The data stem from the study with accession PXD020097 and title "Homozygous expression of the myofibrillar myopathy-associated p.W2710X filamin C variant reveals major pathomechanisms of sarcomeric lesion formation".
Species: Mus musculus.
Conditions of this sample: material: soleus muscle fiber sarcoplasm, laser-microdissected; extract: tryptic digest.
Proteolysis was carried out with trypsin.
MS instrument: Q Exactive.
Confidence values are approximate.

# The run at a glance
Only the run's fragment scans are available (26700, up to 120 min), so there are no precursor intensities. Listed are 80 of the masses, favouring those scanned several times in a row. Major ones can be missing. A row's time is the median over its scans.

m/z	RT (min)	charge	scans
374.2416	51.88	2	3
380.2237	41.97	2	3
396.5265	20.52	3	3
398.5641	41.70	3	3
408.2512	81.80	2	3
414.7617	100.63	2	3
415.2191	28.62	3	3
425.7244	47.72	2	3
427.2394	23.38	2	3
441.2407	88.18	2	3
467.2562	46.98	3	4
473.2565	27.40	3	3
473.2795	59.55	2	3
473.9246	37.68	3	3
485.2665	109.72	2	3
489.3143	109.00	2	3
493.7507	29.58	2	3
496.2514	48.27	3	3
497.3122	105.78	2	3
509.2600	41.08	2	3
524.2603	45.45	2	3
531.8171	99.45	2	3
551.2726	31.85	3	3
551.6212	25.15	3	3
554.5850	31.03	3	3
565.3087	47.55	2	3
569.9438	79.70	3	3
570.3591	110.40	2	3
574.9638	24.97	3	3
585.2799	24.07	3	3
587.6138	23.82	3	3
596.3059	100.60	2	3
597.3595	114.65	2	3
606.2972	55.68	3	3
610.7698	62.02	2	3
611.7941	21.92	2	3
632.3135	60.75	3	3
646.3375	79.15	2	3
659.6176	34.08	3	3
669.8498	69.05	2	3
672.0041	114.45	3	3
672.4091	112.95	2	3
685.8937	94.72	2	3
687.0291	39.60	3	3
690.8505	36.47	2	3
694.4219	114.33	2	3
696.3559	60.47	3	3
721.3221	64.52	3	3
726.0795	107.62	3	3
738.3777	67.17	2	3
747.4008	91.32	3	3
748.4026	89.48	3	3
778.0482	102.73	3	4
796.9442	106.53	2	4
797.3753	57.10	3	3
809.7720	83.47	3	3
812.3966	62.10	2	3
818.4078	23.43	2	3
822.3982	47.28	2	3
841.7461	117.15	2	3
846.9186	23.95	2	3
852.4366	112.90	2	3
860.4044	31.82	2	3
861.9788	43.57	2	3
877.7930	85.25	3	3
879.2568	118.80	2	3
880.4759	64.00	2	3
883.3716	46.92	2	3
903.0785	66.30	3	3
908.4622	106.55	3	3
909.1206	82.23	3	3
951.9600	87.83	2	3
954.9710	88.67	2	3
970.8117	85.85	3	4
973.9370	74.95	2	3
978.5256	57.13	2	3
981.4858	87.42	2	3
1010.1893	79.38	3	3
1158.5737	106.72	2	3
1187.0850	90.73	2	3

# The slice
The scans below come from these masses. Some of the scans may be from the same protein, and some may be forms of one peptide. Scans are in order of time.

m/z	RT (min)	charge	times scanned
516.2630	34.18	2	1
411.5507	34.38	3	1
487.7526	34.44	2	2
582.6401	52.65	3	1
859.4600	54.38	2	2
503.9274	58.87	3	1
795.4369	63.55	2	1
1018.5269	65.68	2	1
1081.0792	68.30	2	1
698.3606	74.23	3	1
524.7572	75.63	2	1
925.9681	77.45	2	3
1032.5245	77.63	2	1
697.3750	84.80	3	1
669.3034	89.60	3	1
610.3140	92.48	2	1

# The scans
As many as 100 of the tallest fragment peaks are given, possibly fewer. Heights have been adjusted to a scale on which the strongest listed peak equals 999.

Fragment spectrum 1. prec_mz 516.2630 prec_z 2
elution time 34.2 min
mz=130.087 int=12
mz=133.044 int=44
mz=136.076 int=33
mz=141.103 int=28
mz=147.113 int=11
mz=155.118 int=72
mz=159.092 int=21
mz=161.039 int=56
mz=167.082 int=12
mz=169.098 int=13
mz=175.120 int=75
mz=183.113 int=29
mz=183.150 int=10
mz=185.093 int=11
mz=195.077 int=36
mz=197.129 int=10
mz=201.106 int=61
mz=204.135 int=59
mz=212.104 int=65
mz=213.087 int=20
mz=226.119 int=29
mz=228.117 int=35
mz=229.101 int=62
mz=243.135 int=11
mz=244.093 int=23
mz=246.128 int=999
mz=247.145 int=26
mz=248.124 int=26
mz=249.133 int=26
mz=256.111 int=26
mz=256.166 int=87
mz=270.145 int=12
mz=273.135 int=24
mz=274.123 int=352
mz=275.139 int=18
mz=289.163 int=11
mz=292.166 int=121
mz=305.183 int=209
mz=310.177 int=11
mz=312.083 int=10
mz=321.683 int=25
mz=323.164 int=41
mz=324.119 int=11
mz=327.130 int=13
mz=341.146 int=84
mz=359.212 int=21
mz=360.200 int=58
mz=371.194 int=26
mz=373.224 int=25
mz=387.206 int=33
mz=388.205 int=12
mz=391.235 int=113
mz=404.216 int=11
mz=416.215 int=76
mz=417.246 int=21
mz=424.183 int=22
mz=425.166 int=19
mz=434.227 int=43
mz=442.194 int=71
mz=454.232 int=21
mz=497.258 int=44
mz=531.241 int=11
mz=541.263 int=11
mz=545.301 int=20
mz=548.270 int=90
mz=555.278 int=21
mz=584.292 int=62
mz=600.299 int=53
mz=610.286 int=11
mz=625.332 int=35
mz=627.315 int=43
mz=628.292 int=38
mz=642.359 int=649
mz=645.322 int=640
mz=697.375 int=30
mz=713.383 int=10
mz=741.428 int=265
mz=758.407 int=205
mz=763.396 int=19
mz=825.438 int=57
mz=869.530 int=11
Match: C[Carbamidomethyl]IIPNETK[Carbamidomethyl] [speculative, 30%]; alternatively C[Carbamidomethyl]IIPNE[Carbamidomethyl]TK [speculative, 10%]; alternatively C[Carbamidomethyl]LIPNE[Carbamidomethyl]TK [speculative, 10%]
Protein: Myosin-7 (Myh7, Q91Z83) (or a close relative), if the peptide is right
Annotation, taking the likeliest candidate:
ion	m/z
a1	133.044
y1	204.135
internal PN	212.104
internal NE	244.093
a2	246.128
b2-H2O	256.111
b2	274.123
y2	305.183
y5²⁺	323.164
internal PNE	341.146
a3	359.212
y6-NH3²⁺	371.194
b3	387.206
y3-H2O	416.215
y3	434.227
internal PNET	442.194
internal IPNE	454.232
y4-NH3	531.241
y4	548.270
y5-H2O	627.315
y5-NH3	628.292
y5	645.322
y6	758.407

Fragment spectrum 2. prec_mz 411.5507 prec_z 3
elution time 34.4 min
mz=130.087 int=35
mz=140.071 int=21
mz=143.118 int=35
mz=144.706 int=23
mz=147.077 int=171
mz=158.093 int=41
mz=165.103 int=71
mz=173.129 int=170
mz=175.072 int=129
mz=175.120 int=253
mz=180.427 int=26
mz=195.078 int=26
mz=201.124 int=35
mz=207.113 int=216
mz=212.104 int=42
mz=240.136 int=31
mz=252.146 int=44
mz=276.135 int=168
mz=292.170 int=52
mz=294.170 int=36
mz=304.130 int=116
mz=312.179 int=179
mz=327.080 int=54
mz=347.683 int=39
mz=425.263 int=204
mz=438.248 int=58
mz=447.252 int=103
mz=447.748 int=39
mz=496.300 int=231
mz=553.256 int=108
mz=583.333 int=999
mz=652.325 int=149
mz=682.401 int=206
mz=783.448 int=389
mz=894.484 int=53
Match: SSFQTVSALHR [firm, 99%]
Protein: Myosin-7 (Myh7, Q91Z83) (or a close relative)
Annotation:
ion	m/z
a2	147.077
y1-NH3	158.093
internal TV-CO	173.129
b2	175.072
y1	175.120
internal TV	201.124
internal FQ	276.135
y5²⁺	292.170
y2-H2O	294.170
b3-H2O	304.130
y2	312.179
y3	425.263
y8-H2O²⁺	447.252
y8-NH3²⁺	447.748
y4	496.300
y5	583.333
y6	682.401
y7	783.448
y8-NH3	894.484

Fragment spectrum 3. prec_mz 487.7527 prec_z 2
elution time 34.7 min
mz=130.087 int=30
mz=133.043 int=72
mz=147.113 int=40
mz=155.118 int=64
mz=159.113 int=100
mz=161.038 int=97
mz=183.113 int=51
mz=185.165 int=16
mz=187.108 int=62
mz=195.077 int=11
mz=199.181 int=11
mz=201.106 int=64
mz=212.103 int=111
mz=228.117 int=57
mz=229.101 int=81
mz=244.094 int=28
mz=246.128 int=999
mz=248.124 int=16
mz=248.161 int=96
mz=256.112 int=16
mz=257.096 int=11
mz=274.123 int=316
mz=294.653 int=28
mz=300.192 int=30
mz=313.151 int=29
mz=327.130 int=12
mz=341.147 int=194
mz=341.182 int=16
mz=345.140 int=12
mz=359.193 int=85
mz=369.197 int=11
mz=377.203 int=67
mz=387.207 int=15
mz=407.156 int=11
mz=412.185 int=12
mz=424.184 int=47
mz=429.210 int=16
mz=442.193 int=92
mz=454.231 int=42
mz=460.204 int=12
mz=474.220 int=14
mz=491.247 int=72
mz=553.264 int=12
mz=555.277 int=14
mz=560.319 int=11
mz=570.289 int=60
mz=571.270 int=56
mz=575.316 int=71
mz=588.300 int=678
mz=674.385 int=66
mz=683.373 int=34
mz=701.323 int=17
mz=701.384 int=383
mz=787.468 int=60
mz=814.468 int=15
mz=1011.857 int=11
Match: C[Carbamidomethyl]IIPNETK [tentative, 50%]; alternatively C[Carbamidomethyl]LIPNETK [tentative, 50%]
These differ only by I and L, which have the same mass.
Protein: Myosin-7 (Myh7, Q91Z83) (or a close relative)
Annotation, taking the likeliest candidate:
ion	m/z
y1-NH3	130.087
a1	133.043
y1	147.113
internal PN	212.103
internal NE	244.094
y4²⁺	246.128
y2	248.161
b2-H2O	256.112
b2	274.123
y5²⁺	294.653
internal NET-H2O	327.130
internal PNE	341.147
internal NET	345.140
y3-H2O	359.193
b3-H2O	369.197
y3	377.203
b3	387.207
internal PNET	442.193
internal IPNE	454.231
y4-NH3	474.220
y4	491.247
y5-H2O	570.289
y5-NH3	571.270
y5	588.300
y6-H2O	683.373
y6	701.384
y7	814.468

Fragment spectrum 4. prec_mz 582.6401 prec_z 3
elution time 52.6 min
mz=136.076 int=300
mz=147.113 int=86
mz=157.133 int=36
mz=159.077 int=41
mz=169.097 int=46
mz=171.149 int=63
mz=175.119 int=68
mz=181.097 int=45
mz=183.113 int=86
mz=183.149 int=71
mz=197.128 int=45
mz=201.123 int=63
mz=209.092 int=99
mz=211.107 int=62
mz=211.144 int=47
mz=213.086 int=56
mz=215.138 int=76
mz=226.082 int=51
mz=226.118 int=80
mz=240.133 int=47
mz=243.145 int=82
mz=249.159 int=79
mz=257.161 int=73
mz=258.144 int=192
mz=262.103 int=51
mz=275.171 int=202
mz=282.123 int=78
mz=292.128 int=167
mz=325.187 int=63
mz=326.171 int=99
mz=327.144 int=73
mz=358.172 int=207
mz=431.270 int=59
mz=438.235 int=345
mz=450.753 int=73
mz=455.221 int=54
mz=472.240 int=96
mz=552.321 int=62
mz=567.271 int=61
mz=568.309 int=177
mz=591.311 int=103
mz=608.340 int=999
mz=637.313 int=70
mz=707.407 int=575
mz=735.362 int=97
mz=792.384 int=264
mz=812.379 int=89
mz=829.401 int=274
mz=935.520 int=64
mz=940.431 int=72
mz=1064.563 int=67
Match: NKDPLNET[Formyl]VVGLYQK [good, 90%]
Protein: Myosin-7 (Myh7, Q91Z83) (or a close relative)
Annotation:
ion	m/z
imm(Y)	136.076
y1	147.113
internal PL-CO	183.149
y3-NH3²⁺	211.107
internal PL	211.144
internal DP	213.086
b2-NH3	226.118
b2	243.145
y2-H2O	257.161
y2-NH3	258.144
y2	275.171
internal YQ	292.128
internal PLN	325.187
internal DPL	326.171
b3	358.172
y3	438.235
b4	455.221
b5	568.309
y5-NH3	591.311
y5	608.340
y6	707.407
y8	935.520
b8	940.431
y9	1064.563

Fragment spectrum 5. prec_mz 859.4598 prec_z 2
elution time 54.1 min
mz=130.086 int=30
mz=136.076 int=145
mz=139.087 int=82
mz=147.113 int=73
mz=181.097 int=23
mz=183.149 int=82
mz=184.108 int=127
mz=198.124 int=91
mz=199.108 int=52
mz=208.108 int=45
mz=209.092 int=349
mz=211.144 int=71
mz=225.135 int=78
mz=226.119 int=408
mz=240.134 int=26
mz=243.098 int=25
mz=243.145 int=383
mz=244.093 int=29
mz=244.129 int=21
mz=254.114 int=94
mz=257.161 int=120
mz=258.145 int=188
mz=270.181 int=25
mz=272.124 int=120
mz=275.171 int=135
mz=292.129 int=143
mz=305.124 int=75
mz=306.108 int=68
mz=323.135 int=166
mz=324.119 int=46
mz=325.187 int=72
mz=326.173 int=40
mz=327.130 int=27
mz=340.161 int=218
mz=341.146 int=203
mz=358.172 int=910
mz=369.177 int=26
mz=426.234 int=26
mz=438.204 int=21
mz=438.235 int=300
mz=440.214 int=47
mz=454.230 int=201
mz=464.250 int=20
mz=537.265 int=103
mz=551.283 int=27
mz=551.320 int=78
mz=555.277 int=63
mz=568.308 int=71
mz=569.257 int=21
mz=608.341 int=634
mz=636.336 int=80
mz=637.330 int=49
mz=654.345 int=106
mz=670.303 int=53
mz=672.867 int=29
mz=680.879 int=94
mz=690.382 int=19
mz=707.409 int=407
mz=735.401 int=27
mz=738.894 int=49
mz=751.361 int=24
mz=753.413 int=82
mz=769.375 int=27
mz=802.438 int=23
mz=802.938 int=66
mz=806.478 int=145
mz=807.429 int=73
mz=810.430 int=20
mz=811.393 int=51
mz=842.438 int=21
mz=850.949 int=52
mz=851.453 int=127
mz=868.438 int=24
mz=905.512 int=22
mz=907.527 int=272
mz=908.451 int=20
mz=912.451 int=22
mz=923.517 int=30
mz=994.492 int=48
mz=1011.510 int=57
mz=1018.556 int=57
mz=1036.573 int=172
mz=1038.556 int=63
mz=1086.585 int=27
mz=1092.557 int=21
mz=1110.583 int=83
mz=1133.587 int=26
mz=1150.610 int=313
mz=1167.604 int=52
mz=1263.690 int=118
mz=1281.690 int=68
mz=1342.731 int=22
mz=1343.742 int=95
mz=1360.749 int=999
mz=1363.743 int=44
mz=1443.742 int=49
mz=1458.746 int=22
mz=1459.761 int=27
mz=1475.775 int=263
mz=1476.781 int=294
Compared with scan 4, the neutral mass is about 27.99 Da lighter. The peaks in common include scan 4's b2, b3, b5, y1, y2, y3, y5 and y6. Shifted by that mass: that scan's b8 to 912.451, y8 to 907.527, y9 to 1036.573.
Match: NKDPLNETVVGLYQK [firm, 99%]
Protein: Myosin-7 (Myh7, Q91Z83) (or a close relative)
Annotation:
ion	m/z
y1-NH3	130.086
imm(Y)	136.076
y1	147.113
internal PL-CO	183.149
internal PL	211.144
b2-H2O	225.135
b2-NH3	226.119
b2	243.145
internal NE	244.093
internal KD	244.129
y2-H2O	257.161
y2-NH3	258.145
internal VGL	270.181
y2	275.171
internal YQ	292.129
internal PLN	325.187
internal DPL	326.173
b3-H2O	340.161
b3-NH3	341.146
b3	358.172
y3	438.235
internal DPLN	440.214
internal PLNE	454.230
b5-NH3	551.283
y4	551.320
internal PLNET	555.277
b5	568.308
y5	608.341
internal PLNETV	654.345
y12²⁺	680.879
y6-NH3	690.382
y6	707.409
y14²⁺	802.438
y7	806.478
b7	811.393
prec-NH3²⁺	850.949
y8	907.527
b8	912.451
b9-NH3	994.492
b9	1011.510
y9-H2O	1018.556
y9	1036.573
b10	1110.583
y10-NH3	1133.587
y10	1150.610
b11	1167.604
y11	1263.690
y12-H2O	1342.731
y12	1360.749
b13	1443.742
y13-NH3	1458.746
y13-NH3 13C	1459.761
y13	1475.775
y13 13C	1476.781

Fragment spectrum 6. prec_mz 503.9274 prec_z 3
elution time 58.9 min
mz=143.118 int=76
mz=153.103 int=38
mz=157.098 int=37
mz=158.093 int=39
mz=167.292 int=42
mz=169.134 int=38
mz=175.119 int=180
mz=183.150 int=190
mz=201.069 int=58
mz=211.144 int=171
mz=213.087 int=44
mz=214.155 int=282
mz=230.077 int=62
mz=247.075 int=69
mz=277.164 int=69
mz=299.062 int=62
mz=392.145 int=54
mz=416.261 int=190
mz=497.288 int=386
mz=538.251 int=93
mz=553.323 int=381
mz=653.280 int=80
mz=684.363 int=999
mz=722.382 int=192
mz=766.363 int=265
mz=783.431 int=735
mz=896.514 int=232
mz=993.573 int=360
Match: GVMDNPLVMHQLR [firm, 99%]
Protein: Myosin-7 (Myh7, Q91Z83) (or a close relative)
Annotation:
ion	m/z
b2	157.098
y1-NH3	158.093
y1	175.119
internal PL-CO	183.150
internal PL	211.144
internal DN	230.077
internal MD	247.075
y4²⁺	277.164
y3	416.261
y8²⁺	497.288
y4	553.323
y5	684.363
y6	783.431
y7	896.514
y8	993.573

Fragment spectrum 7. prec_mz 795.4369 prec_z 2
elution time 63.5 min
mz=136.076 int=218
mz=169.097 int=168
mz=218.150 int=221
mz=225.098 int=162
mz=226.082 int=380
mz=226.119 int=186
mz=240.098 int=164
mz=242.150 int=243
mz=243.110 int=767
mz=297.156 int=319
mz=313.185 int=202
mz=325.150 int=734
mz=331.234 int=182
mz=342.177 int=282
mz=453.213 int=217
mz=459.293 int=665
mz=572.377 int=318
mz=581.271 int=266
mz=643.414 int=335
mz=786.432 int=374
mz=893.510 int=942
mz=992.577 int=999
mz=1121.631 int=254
Match: QNVQQVSYAIGALAK [firm, 99%]
Protein: Myosin-7 (Myh7, Q91Z83)
Annotation:
ion	m/z
imm(Y)	136.076
y2	218.150
b2-H2O	225.098
b2-NH3	226.082
internal AIG	242.150
b2	243.110
internal AIGA	313.185
b3-NH3	325.150
y3	331.234
b3	342.177
b4-NH3	453.213
y5	459.293
y6	572.377
b5-NH3	581.271
y7	643.414
prec-H2O²⁺	786.432
y9	893.510
y10	992.577

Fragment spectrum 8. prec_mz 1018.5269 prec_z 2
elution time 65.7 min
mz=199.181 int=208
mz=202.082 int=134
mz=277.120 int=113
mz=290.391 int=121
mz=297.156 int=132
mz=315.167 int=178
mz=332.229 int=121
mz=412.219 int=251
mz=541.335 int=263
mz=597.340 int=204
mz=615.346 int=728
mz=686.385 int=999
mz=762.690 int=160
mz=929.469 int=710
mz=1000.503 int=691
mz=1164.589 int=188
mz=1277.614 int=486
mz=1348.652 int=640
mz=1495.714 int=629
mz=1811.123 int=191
Match: LLSNLFANYAGADAPADKGK [good, 90%]
Protein: Myosin-7 (Myh7, Q91Z83)
Annotation:
ion	m/z
a2	199.181
internal SN	202.082
internal LSN-H2O	297.156
internal LSN	315.167
y3	332.229
internal PADK	412.219
b5	541.335
y6-H2O	597.340
y6	615.346
y7	686.385
y10	929.469
y11	1000.503
y13	1277.614
y14	1348.652
y15	1495.714

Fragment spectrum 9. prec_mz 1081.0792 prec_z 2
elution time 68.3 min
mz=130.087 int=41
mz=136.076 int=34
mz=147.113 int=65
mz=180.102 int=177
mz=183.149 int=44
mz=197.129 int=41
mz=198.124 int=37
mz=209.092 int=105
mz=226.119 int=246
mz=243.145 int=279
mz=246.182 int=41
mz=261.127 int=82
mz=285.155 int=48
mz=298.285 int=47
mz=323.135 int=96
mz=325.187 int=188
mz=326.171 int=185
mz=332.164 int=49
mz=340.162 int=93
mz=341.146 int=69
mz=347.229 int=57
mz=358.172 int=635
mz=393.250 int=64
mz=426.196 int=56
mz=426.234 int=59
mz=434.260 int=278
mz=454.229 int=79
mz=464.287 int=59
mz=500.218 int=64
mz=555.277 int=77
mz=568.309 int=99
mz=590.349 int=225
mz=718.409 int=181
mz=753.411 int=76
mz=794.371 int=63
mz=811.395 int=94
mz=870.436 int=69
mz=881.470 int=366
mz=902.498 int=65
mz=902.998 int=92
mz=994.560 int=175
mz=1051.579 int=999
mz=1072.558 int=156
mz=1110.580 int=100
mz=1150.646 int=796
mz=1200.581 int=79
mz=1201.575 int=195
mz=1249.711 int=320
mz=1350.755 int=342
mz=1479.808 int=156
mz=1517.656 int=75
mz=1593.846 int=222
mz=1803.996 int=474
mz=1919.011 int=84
Against scan 4, the neutral mass is about 415.25 Da heavier. The peaks in common include that scan's b2, b3, b5 and y1. Shifted by that mass: that scan's y8 to 1350.755 (y12 here), y9 to 1479.808 (y13 here).
Match: NKDPLNETVVGLYQK[Formyl]SSLK [good, 90%]
Protein: Myosin-7 (Myh7, Q91Z83) (or a close relative)
Annotation:
ion	m/z
y1-NH3	130.087
imm(Y)	136.076
y1	147.113
b2-NH3	226.119
b2	243.145
internal QK[Formyl]	285.155
internal PLN	325.187
internal DPL	326.171
b3-H2O	340.162
b3-NH3	341.146
y3	347.229
b3	358.172
y4	434.260
internal PLNE	454.229
internal PLNET	555.277
b5	568.309
y5	590.349
y6	718.409
b7-NH3	794.371
b7	811.395
y7	881.470
y16²⁺	902.498
y16²⁺ 13C	902.998
y8	994.560
y9	1051.579
prec-NH3²⁺	1072.558
b10	1110.580
y10	1150.646
y11	1249.711
y12	1350.755
y13	1479.808
y14	1593.846
y16	1803.996
y17	1919.011

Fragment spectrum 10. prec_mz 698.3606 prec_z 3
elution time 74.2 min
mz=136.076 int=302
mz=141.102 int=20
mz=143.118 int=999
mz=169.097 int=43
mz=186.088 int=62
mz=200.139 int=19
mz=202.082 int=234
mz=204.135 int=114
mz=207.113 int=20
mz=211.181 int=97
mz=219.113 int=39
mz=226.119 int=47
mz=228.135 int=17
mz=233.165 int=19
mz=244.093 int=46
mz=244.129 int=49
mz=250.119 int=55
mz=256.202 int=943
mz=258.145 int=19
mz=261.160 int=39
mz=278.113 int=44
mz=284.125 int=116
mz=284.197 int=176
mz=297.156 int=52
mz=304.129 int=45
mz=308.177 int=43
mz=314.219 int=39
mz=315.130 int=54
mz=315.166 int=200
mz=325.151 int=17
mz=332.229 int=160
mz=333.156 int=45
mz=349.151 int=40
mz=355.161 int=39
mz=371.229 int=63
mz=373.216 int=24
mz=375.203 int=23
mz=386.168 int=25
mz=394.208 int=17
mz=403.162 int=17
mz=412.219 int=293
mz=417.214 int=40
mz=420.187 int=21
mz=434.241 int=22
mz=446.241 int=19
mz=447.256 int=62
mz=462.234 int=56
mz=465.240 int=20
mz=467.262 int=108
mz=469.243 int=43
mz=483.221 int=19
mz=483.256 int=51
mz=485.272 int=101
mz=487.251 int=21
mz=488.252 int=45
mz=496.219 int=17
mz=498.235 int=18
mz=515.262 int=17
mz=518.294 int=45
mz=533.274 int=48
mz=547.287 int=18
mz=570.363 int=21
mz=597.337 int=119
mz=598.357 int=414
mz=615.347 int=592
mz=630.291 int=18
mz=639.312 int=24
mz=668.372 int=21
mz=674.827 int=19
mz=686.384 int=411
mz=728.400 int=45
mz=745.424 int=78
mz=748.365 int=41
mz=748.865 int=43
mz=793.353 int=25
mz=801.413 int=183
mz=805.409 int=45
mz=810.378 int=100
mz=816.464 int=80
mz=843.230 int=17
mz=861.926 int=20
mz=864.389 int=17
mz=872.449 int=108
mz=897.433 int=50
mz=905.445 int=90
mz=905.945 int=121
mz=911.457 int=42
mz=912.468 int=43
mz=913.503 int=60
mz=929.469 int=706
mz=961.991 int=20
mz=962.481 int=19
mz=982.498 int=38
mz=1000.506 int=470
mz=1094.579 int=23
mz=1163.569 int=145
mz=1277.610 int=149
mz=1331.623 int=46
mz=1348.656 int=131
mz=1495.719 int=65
Relative to scan 8, this peptide measures about 57.02 Da heavier. The peaks in common include scan 8's y3, y6, y7, y10, y11, y13, y14 and y15. Shifted by that mass: scan 8's b5 to 598.357.
Match: [Carbamidomethyl]-LLSNLFANYAGADAPADKGK [good, 85%]
Protein: Myosin-7 (Myh7, Q91Z83)
Annotation:
ion	m/z
imm(Y)	136.076
internal AP-CO	141.102
a1	143.118
internal AP	169.097
internal AN	186.088
internal NL-CO	200.139
internal SN	202.082
y2	204.135
internal FA	219.113
internal NL	228.135
internal LF-CO	233.165
internal GAD	244.093
internal DK	244.129
internal NY-CO	250.119
a2	256.202
internal LF	261.160
internal NY	278.113
internal DAP	284.125
b2	284.197
internal LSN-H2O	297.156
y6²⁺	308.177
y3-H2O	314.219
internal AGAD	315.130
internal LSN	315.166
y3	332.229
internal FAN	333.156
internal ANY	349.151
internal ADAP	355.161
b3	371.229
internal NLF	375.203
internal PADK	412.219
internal ANYA	420.187
internal NLFA	446.241
y4	447.256
internal SNLF	462.234
y10²⁺	465.240
b4-H2O	467.262
internal PADKG	469.243
b4	485.272
internal FANY	496.219
y5	518.294
a5	570.363
y6-H2O	597.337
b5	598.357
y6	615.347
y13²⁺	639.312
y7-H2O	668.372
y14²⁺	674.827
y7	686.384
b6-NH3	728.400
b6	745.424
y15²⁺	748.365
y15²⁺ 13C	748.865
y8	801.413
b7	816.464
y17²⁺	861.926
y9	872.449
y18²⁺	905.445
y18²⁺ 13C	905.945
y10-H2O	911.457
y10-H2O 13C	912.468
y10	929.469
y19²⁺	961.991
y11-H2O	982.498
y11	1000.506
y12	1163.569
y13	1277.610
y14-NH3	1331.623
y14	1348.656
y15	1495.719

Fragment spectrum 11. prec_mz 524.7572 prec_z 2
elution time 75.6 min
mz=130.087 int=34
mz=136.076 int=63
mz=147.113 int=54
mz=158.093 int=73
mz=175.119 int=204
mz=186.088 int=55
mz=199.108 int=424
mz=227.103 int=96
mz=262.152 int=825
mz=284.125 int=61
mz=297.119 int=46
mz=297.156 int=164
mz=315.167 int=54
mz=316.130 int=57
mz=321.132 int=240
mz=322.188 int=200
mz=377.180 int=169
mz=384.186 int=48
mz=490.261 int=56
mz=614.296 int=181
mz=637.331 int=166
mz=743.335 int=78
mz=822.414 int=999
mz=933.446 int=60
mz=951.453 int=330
Match: PEGQFIDSR [firm, 99%]
Protein: Myosin-7 (Myh7, Q91Z83) (or a close relative)
Annotation:
ion	m/z
y1-NH3	158.093
y1	175.119
internal GQ	186.088
a2	199.108
b2	227.103
y2	262.152
b3	284.125
y3	377.180
y4	490.261
y5	637.331
y7	822.414
y8-H2O	933.446
y8	951.453

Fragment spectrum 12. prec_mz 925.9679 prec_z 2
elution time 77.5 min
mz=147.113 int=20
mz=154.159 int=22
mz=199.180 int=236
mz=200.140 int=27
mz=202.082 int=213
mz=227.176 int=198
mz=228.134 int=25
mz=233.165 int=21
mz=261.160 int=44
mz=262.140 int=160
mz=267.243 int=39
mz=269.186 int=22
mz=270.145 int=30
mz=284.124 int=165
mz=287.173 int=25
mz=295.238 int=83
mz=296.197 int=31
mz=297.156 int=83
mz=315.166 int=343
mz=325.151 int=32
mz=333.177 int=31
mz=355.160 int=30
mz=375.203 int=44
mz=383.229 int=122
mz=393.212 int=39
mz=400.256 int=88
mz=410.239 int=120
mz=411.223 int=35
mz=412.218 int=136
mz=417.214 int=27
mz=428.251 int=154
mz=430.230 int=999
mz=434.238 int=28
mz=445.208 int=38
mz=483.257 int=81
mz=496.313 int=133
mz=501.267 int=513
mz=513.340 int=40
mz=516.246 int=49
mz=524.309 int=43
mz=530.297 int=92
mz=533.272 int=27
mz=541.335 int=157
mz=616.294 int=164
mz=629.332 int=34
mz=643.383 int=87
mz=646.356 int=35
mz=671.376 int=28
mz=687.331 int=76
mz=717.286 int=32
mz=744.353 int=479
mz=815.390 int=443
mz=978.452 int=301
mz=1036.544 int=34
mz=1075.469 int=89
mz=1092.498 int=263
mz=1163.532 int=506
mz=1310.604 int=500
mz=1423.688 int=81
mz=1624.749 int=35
Against scan 8, this peptide measures about 185.12 Da lighter. Recurring here: that scan's b5. Shifted by that mass: that scan's y3 to 147.113 (y1 here), y6 to 430.230 (y4 here), y7 to 501.267 (y5 here), y10 to 744.353 (y8 here), y11 to 815.390 (y9 here).
Match: LLSNLFANYAGADAPADK [firm, 99%]
Protein: Myosin-7 (Myh7, Q91Z83)
Annotation:
ion	m/z
y1	147.113
a2	199.180
internal NL-CO	200.140
internal SN	202.082
b2	227.176
internal NL	228.134
internal LF-CO	233.165
internal LF	261.160
y2	262.140
internal DAP	284.124
b3-H2O	296.197
y3-H2O	315.166
y3	333.177
internal ADAP	355.160
internal NLF	375.203
a4	400.256
b4-H2O	410.239
b4-NH3	411.223
y4-H2O	412.218
b4	428.251
y4	430.230
y5-H2O	483.257
y5	501.267
a5	513.340
b5-NH3	524.309
b5	541.335
y6	616.294
b6-NH3	671.376
y7	687.331
y8	744.353
y9	815.390
y10	978.452
b9	1036.544
y11-NH3	1075.469
y11	1092.498
y12	1163.532
y13	1310.604
y14	1423.688
y16	1624.749

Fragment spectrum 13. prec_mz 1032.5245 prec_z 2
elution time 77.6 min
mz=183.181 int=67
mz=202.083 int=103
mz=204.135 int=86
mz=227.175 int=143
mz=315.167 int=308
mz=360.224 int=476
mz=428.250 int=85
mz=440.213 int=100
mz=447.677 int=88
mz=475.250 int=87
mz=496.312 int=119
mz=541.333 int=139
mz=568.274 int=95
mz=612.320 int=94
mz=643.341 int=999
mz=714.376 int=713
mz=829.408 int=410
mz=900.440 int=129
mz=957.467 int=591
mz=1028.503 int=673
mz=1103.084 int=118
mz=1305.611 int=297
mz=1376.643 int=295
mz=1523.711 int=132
Relative to scan 8, this peptide measures about 28.00 Da heavier. Shared peaks include scan 8's b5. Moved by the same mass: scan 8's y3 to 360.224, y6 to 643.341, y7 to 714.376, y10 to 957.467, y11 to 1028.503.
Match: LLSNLFANYAGADAPADK[Formyl]GK [good, 90%]
Protein: Myosin-7 (Myh7, Q91Z83)
Annotation:
ion	m/z
internal SN	202.083
y2	204.135
b2	227.175
internal LSN	315.167
y3	360.224
b4	428.250
internal PADK[Formyl]	440.213
y4	475.250
b5	541.333
y6	643.341
y7	714.376
y8	829.408
y9	900.440
y10	957.467
y11	1028.503
y13	1305.611
y14	1376.643
y15	1523.711

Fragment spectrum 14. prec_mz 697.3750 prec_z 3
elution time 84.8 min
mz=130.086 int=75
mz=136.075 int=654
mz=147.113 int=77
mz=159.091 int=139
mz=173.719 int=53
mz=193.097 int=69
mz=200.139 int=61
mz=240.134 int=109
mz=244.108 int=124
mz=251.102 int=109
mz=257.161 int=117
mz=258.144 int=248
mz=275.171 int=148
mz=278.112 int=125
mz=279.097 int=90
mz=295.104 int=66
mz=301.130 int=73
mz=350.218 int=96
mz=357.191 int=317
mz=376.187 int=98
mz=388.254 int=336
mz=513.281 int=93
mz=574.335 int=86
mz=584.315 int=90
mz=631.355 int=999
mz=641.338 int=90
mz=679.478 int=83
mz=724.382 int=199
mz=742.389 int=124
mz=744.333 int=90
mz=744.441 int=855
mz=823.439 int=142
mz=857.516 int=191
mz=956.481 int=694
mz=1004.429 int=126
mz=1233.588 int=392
Match: LVHYAGTVDYNILGWLQK [firm, 99%]
Protein: Myosin-7 (Myh7, Q91Z83)
Annotation:
ion	m/z
y1-NH3	130.086
imm(Y)	136.075
y1	147.113
imm(W)	159.091
internal GW	244.108
internal DY-CO	251.102
y2-H2O	257.161
y2-NH3	258.144
y2	275.171
internal YN	278.112
internal DY	279.097
internal HY	301.130
b3	350.218
internal LGW	357.191
y3	388.254
b4	513.281
y4	574.335
b5	584.315
y5	631.355
b6	641.338
b7-H2O	724.382
b7	742.389
y6	744.441
b8-H2O	823.439
y7	857.516
b9	956.481
b11	1233.588

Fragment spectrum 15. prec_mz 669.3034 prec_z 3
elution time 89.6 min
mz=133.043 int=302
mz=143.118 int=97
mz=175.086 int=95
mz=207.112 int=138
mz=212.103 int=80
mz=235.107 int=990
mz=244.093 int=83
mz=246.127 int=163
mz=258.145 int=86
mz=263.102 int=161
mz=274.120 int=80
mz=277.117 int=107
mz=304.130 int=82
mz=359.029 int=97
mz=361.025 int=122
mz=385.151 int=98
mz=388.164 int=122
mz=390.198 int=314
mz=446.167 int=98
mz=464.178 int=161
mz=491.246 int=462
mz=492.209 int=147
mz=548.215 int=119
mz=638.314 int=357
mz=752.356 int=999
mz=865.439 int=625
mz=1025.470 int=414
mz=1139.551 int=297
Match: DFNSFEQLC[Carbamidomethyl]INFTNEK [firm, 99%]
Protein: Myosin-7 (Myh7, Q91Z83) (or a close relative)
Annotation:
ion	m/z
imm(C(cam))	133.043
a2	235.107
internal NE	244.093
y4²⁺	246.127
y2-H2O	258.145
b2	263.102
internal LC[Carbamidomethyl]	274.120
internal FE	277.117
internal C[Carbamidomethyl]IN	388.164
y3	390.198
b4-H2O	446.167
b4	464.178
y4	491.246
internal SFEQ	492.209
y5	638.314
y6	752.356
y7	865.439
y8	1025.470

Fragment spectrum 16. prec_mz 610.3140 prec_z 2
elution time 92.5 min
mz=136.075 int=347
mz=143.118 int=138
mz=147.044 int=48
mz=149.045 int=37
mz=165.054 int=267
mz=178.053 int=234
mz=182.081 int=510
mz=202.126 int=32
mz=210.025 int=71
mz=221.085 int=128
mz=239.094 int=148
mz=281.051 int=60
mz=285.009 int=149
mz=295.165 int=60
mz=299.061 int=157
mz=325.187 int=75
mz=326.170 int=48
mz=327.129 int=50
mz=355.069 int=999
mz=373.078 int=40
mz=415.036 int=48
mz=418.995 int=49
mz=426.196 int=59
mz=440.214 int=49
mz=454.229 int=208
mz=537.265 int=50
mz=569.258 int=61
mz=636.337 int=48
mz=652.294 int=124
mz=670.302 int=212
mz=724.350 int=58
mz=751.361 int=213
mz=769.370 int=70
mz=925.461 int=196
Match: DPLNETVVGLY [firm, 99%]
Protein: Myosin-7 (Myh7, Q91Z83) (or a close relative)
Annotation:
ion	m/z
imm(Y)	136.075
y1	182.081
y2	295.165
internal PLN	325.187
b3	326.170
b4	440.214
internal PLNE	454.229
b5	569.258
b6-H2O	652.294
b6	670.302
b7-H2O	751.361
b7	769.370
b9	925.461

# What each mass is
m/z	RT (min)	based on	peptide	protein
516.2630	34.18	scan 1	C[Carbamidomethyl]IIPNETK[Carbamidomethyl] (only a guess)	Myh7 (or a close relative), if the peptide is right
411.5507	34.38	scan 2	SSFQTVSALHR	Myh7 (or a close relative)
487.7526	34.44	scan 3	C[Carbamidomethyl]IIPNETK (I or L uncertain)	Myh7 (or a close relative)
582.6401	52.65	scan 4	NKDPLNET[Formyl]VVGLYQK	Myh7 (or a close relative)
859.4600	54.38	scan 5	NKDPLNETVVGLYQK	Myh7 (or a close relative)
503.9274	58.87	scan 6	GVMDNPLVMHQLR	Myh7 (or a close relative)
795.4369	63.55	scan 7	QNVQQVSYAIGALAK	Myh7
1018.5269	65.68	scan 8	LLSNLFANYAGADAPADKGK	Myh7
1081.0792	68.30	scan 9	NKDPLNETVVGLYQK[Formyl]SSLK	Myh7 (or a close relative)
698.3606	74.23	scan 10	[Carbamidomethyl]-LLSNLFANYAGADAPADKGK	Myh7
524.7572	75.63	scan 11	PEGQFIDSR	Myh7 (or a close relative)
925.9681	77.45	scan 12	LLSNLFANYAGADAPADK	Myh7
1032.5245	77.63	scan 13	LLSNLFANYAGADAPADK[Formyl]GK	Myh7
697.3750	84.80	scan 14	LVHYAGTVDYNILGWLQK	Myh7
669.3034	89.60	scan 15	DFNSFEQLC[Carbamidomethyl]INFTNEK	Myh7 (or a close relative)
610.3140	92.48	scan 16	DPLNETVVGLY	Myh7 (or a close relative)

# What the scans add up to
- Scans 2, 3, 4, 5, 6, 7, 8, 9, 10, 11, 12, 13, 14, 15 and 16: 12 peptides of Myosin-7 (Myh7, Q91Z83). These scans cover residues 415-429, 469-484, 579-635, 642-652, 672-679, 682-694 and 731-739 of its 1935 residues. 8 of the peptides could also come from a close relative. Scan 1 may belong here too.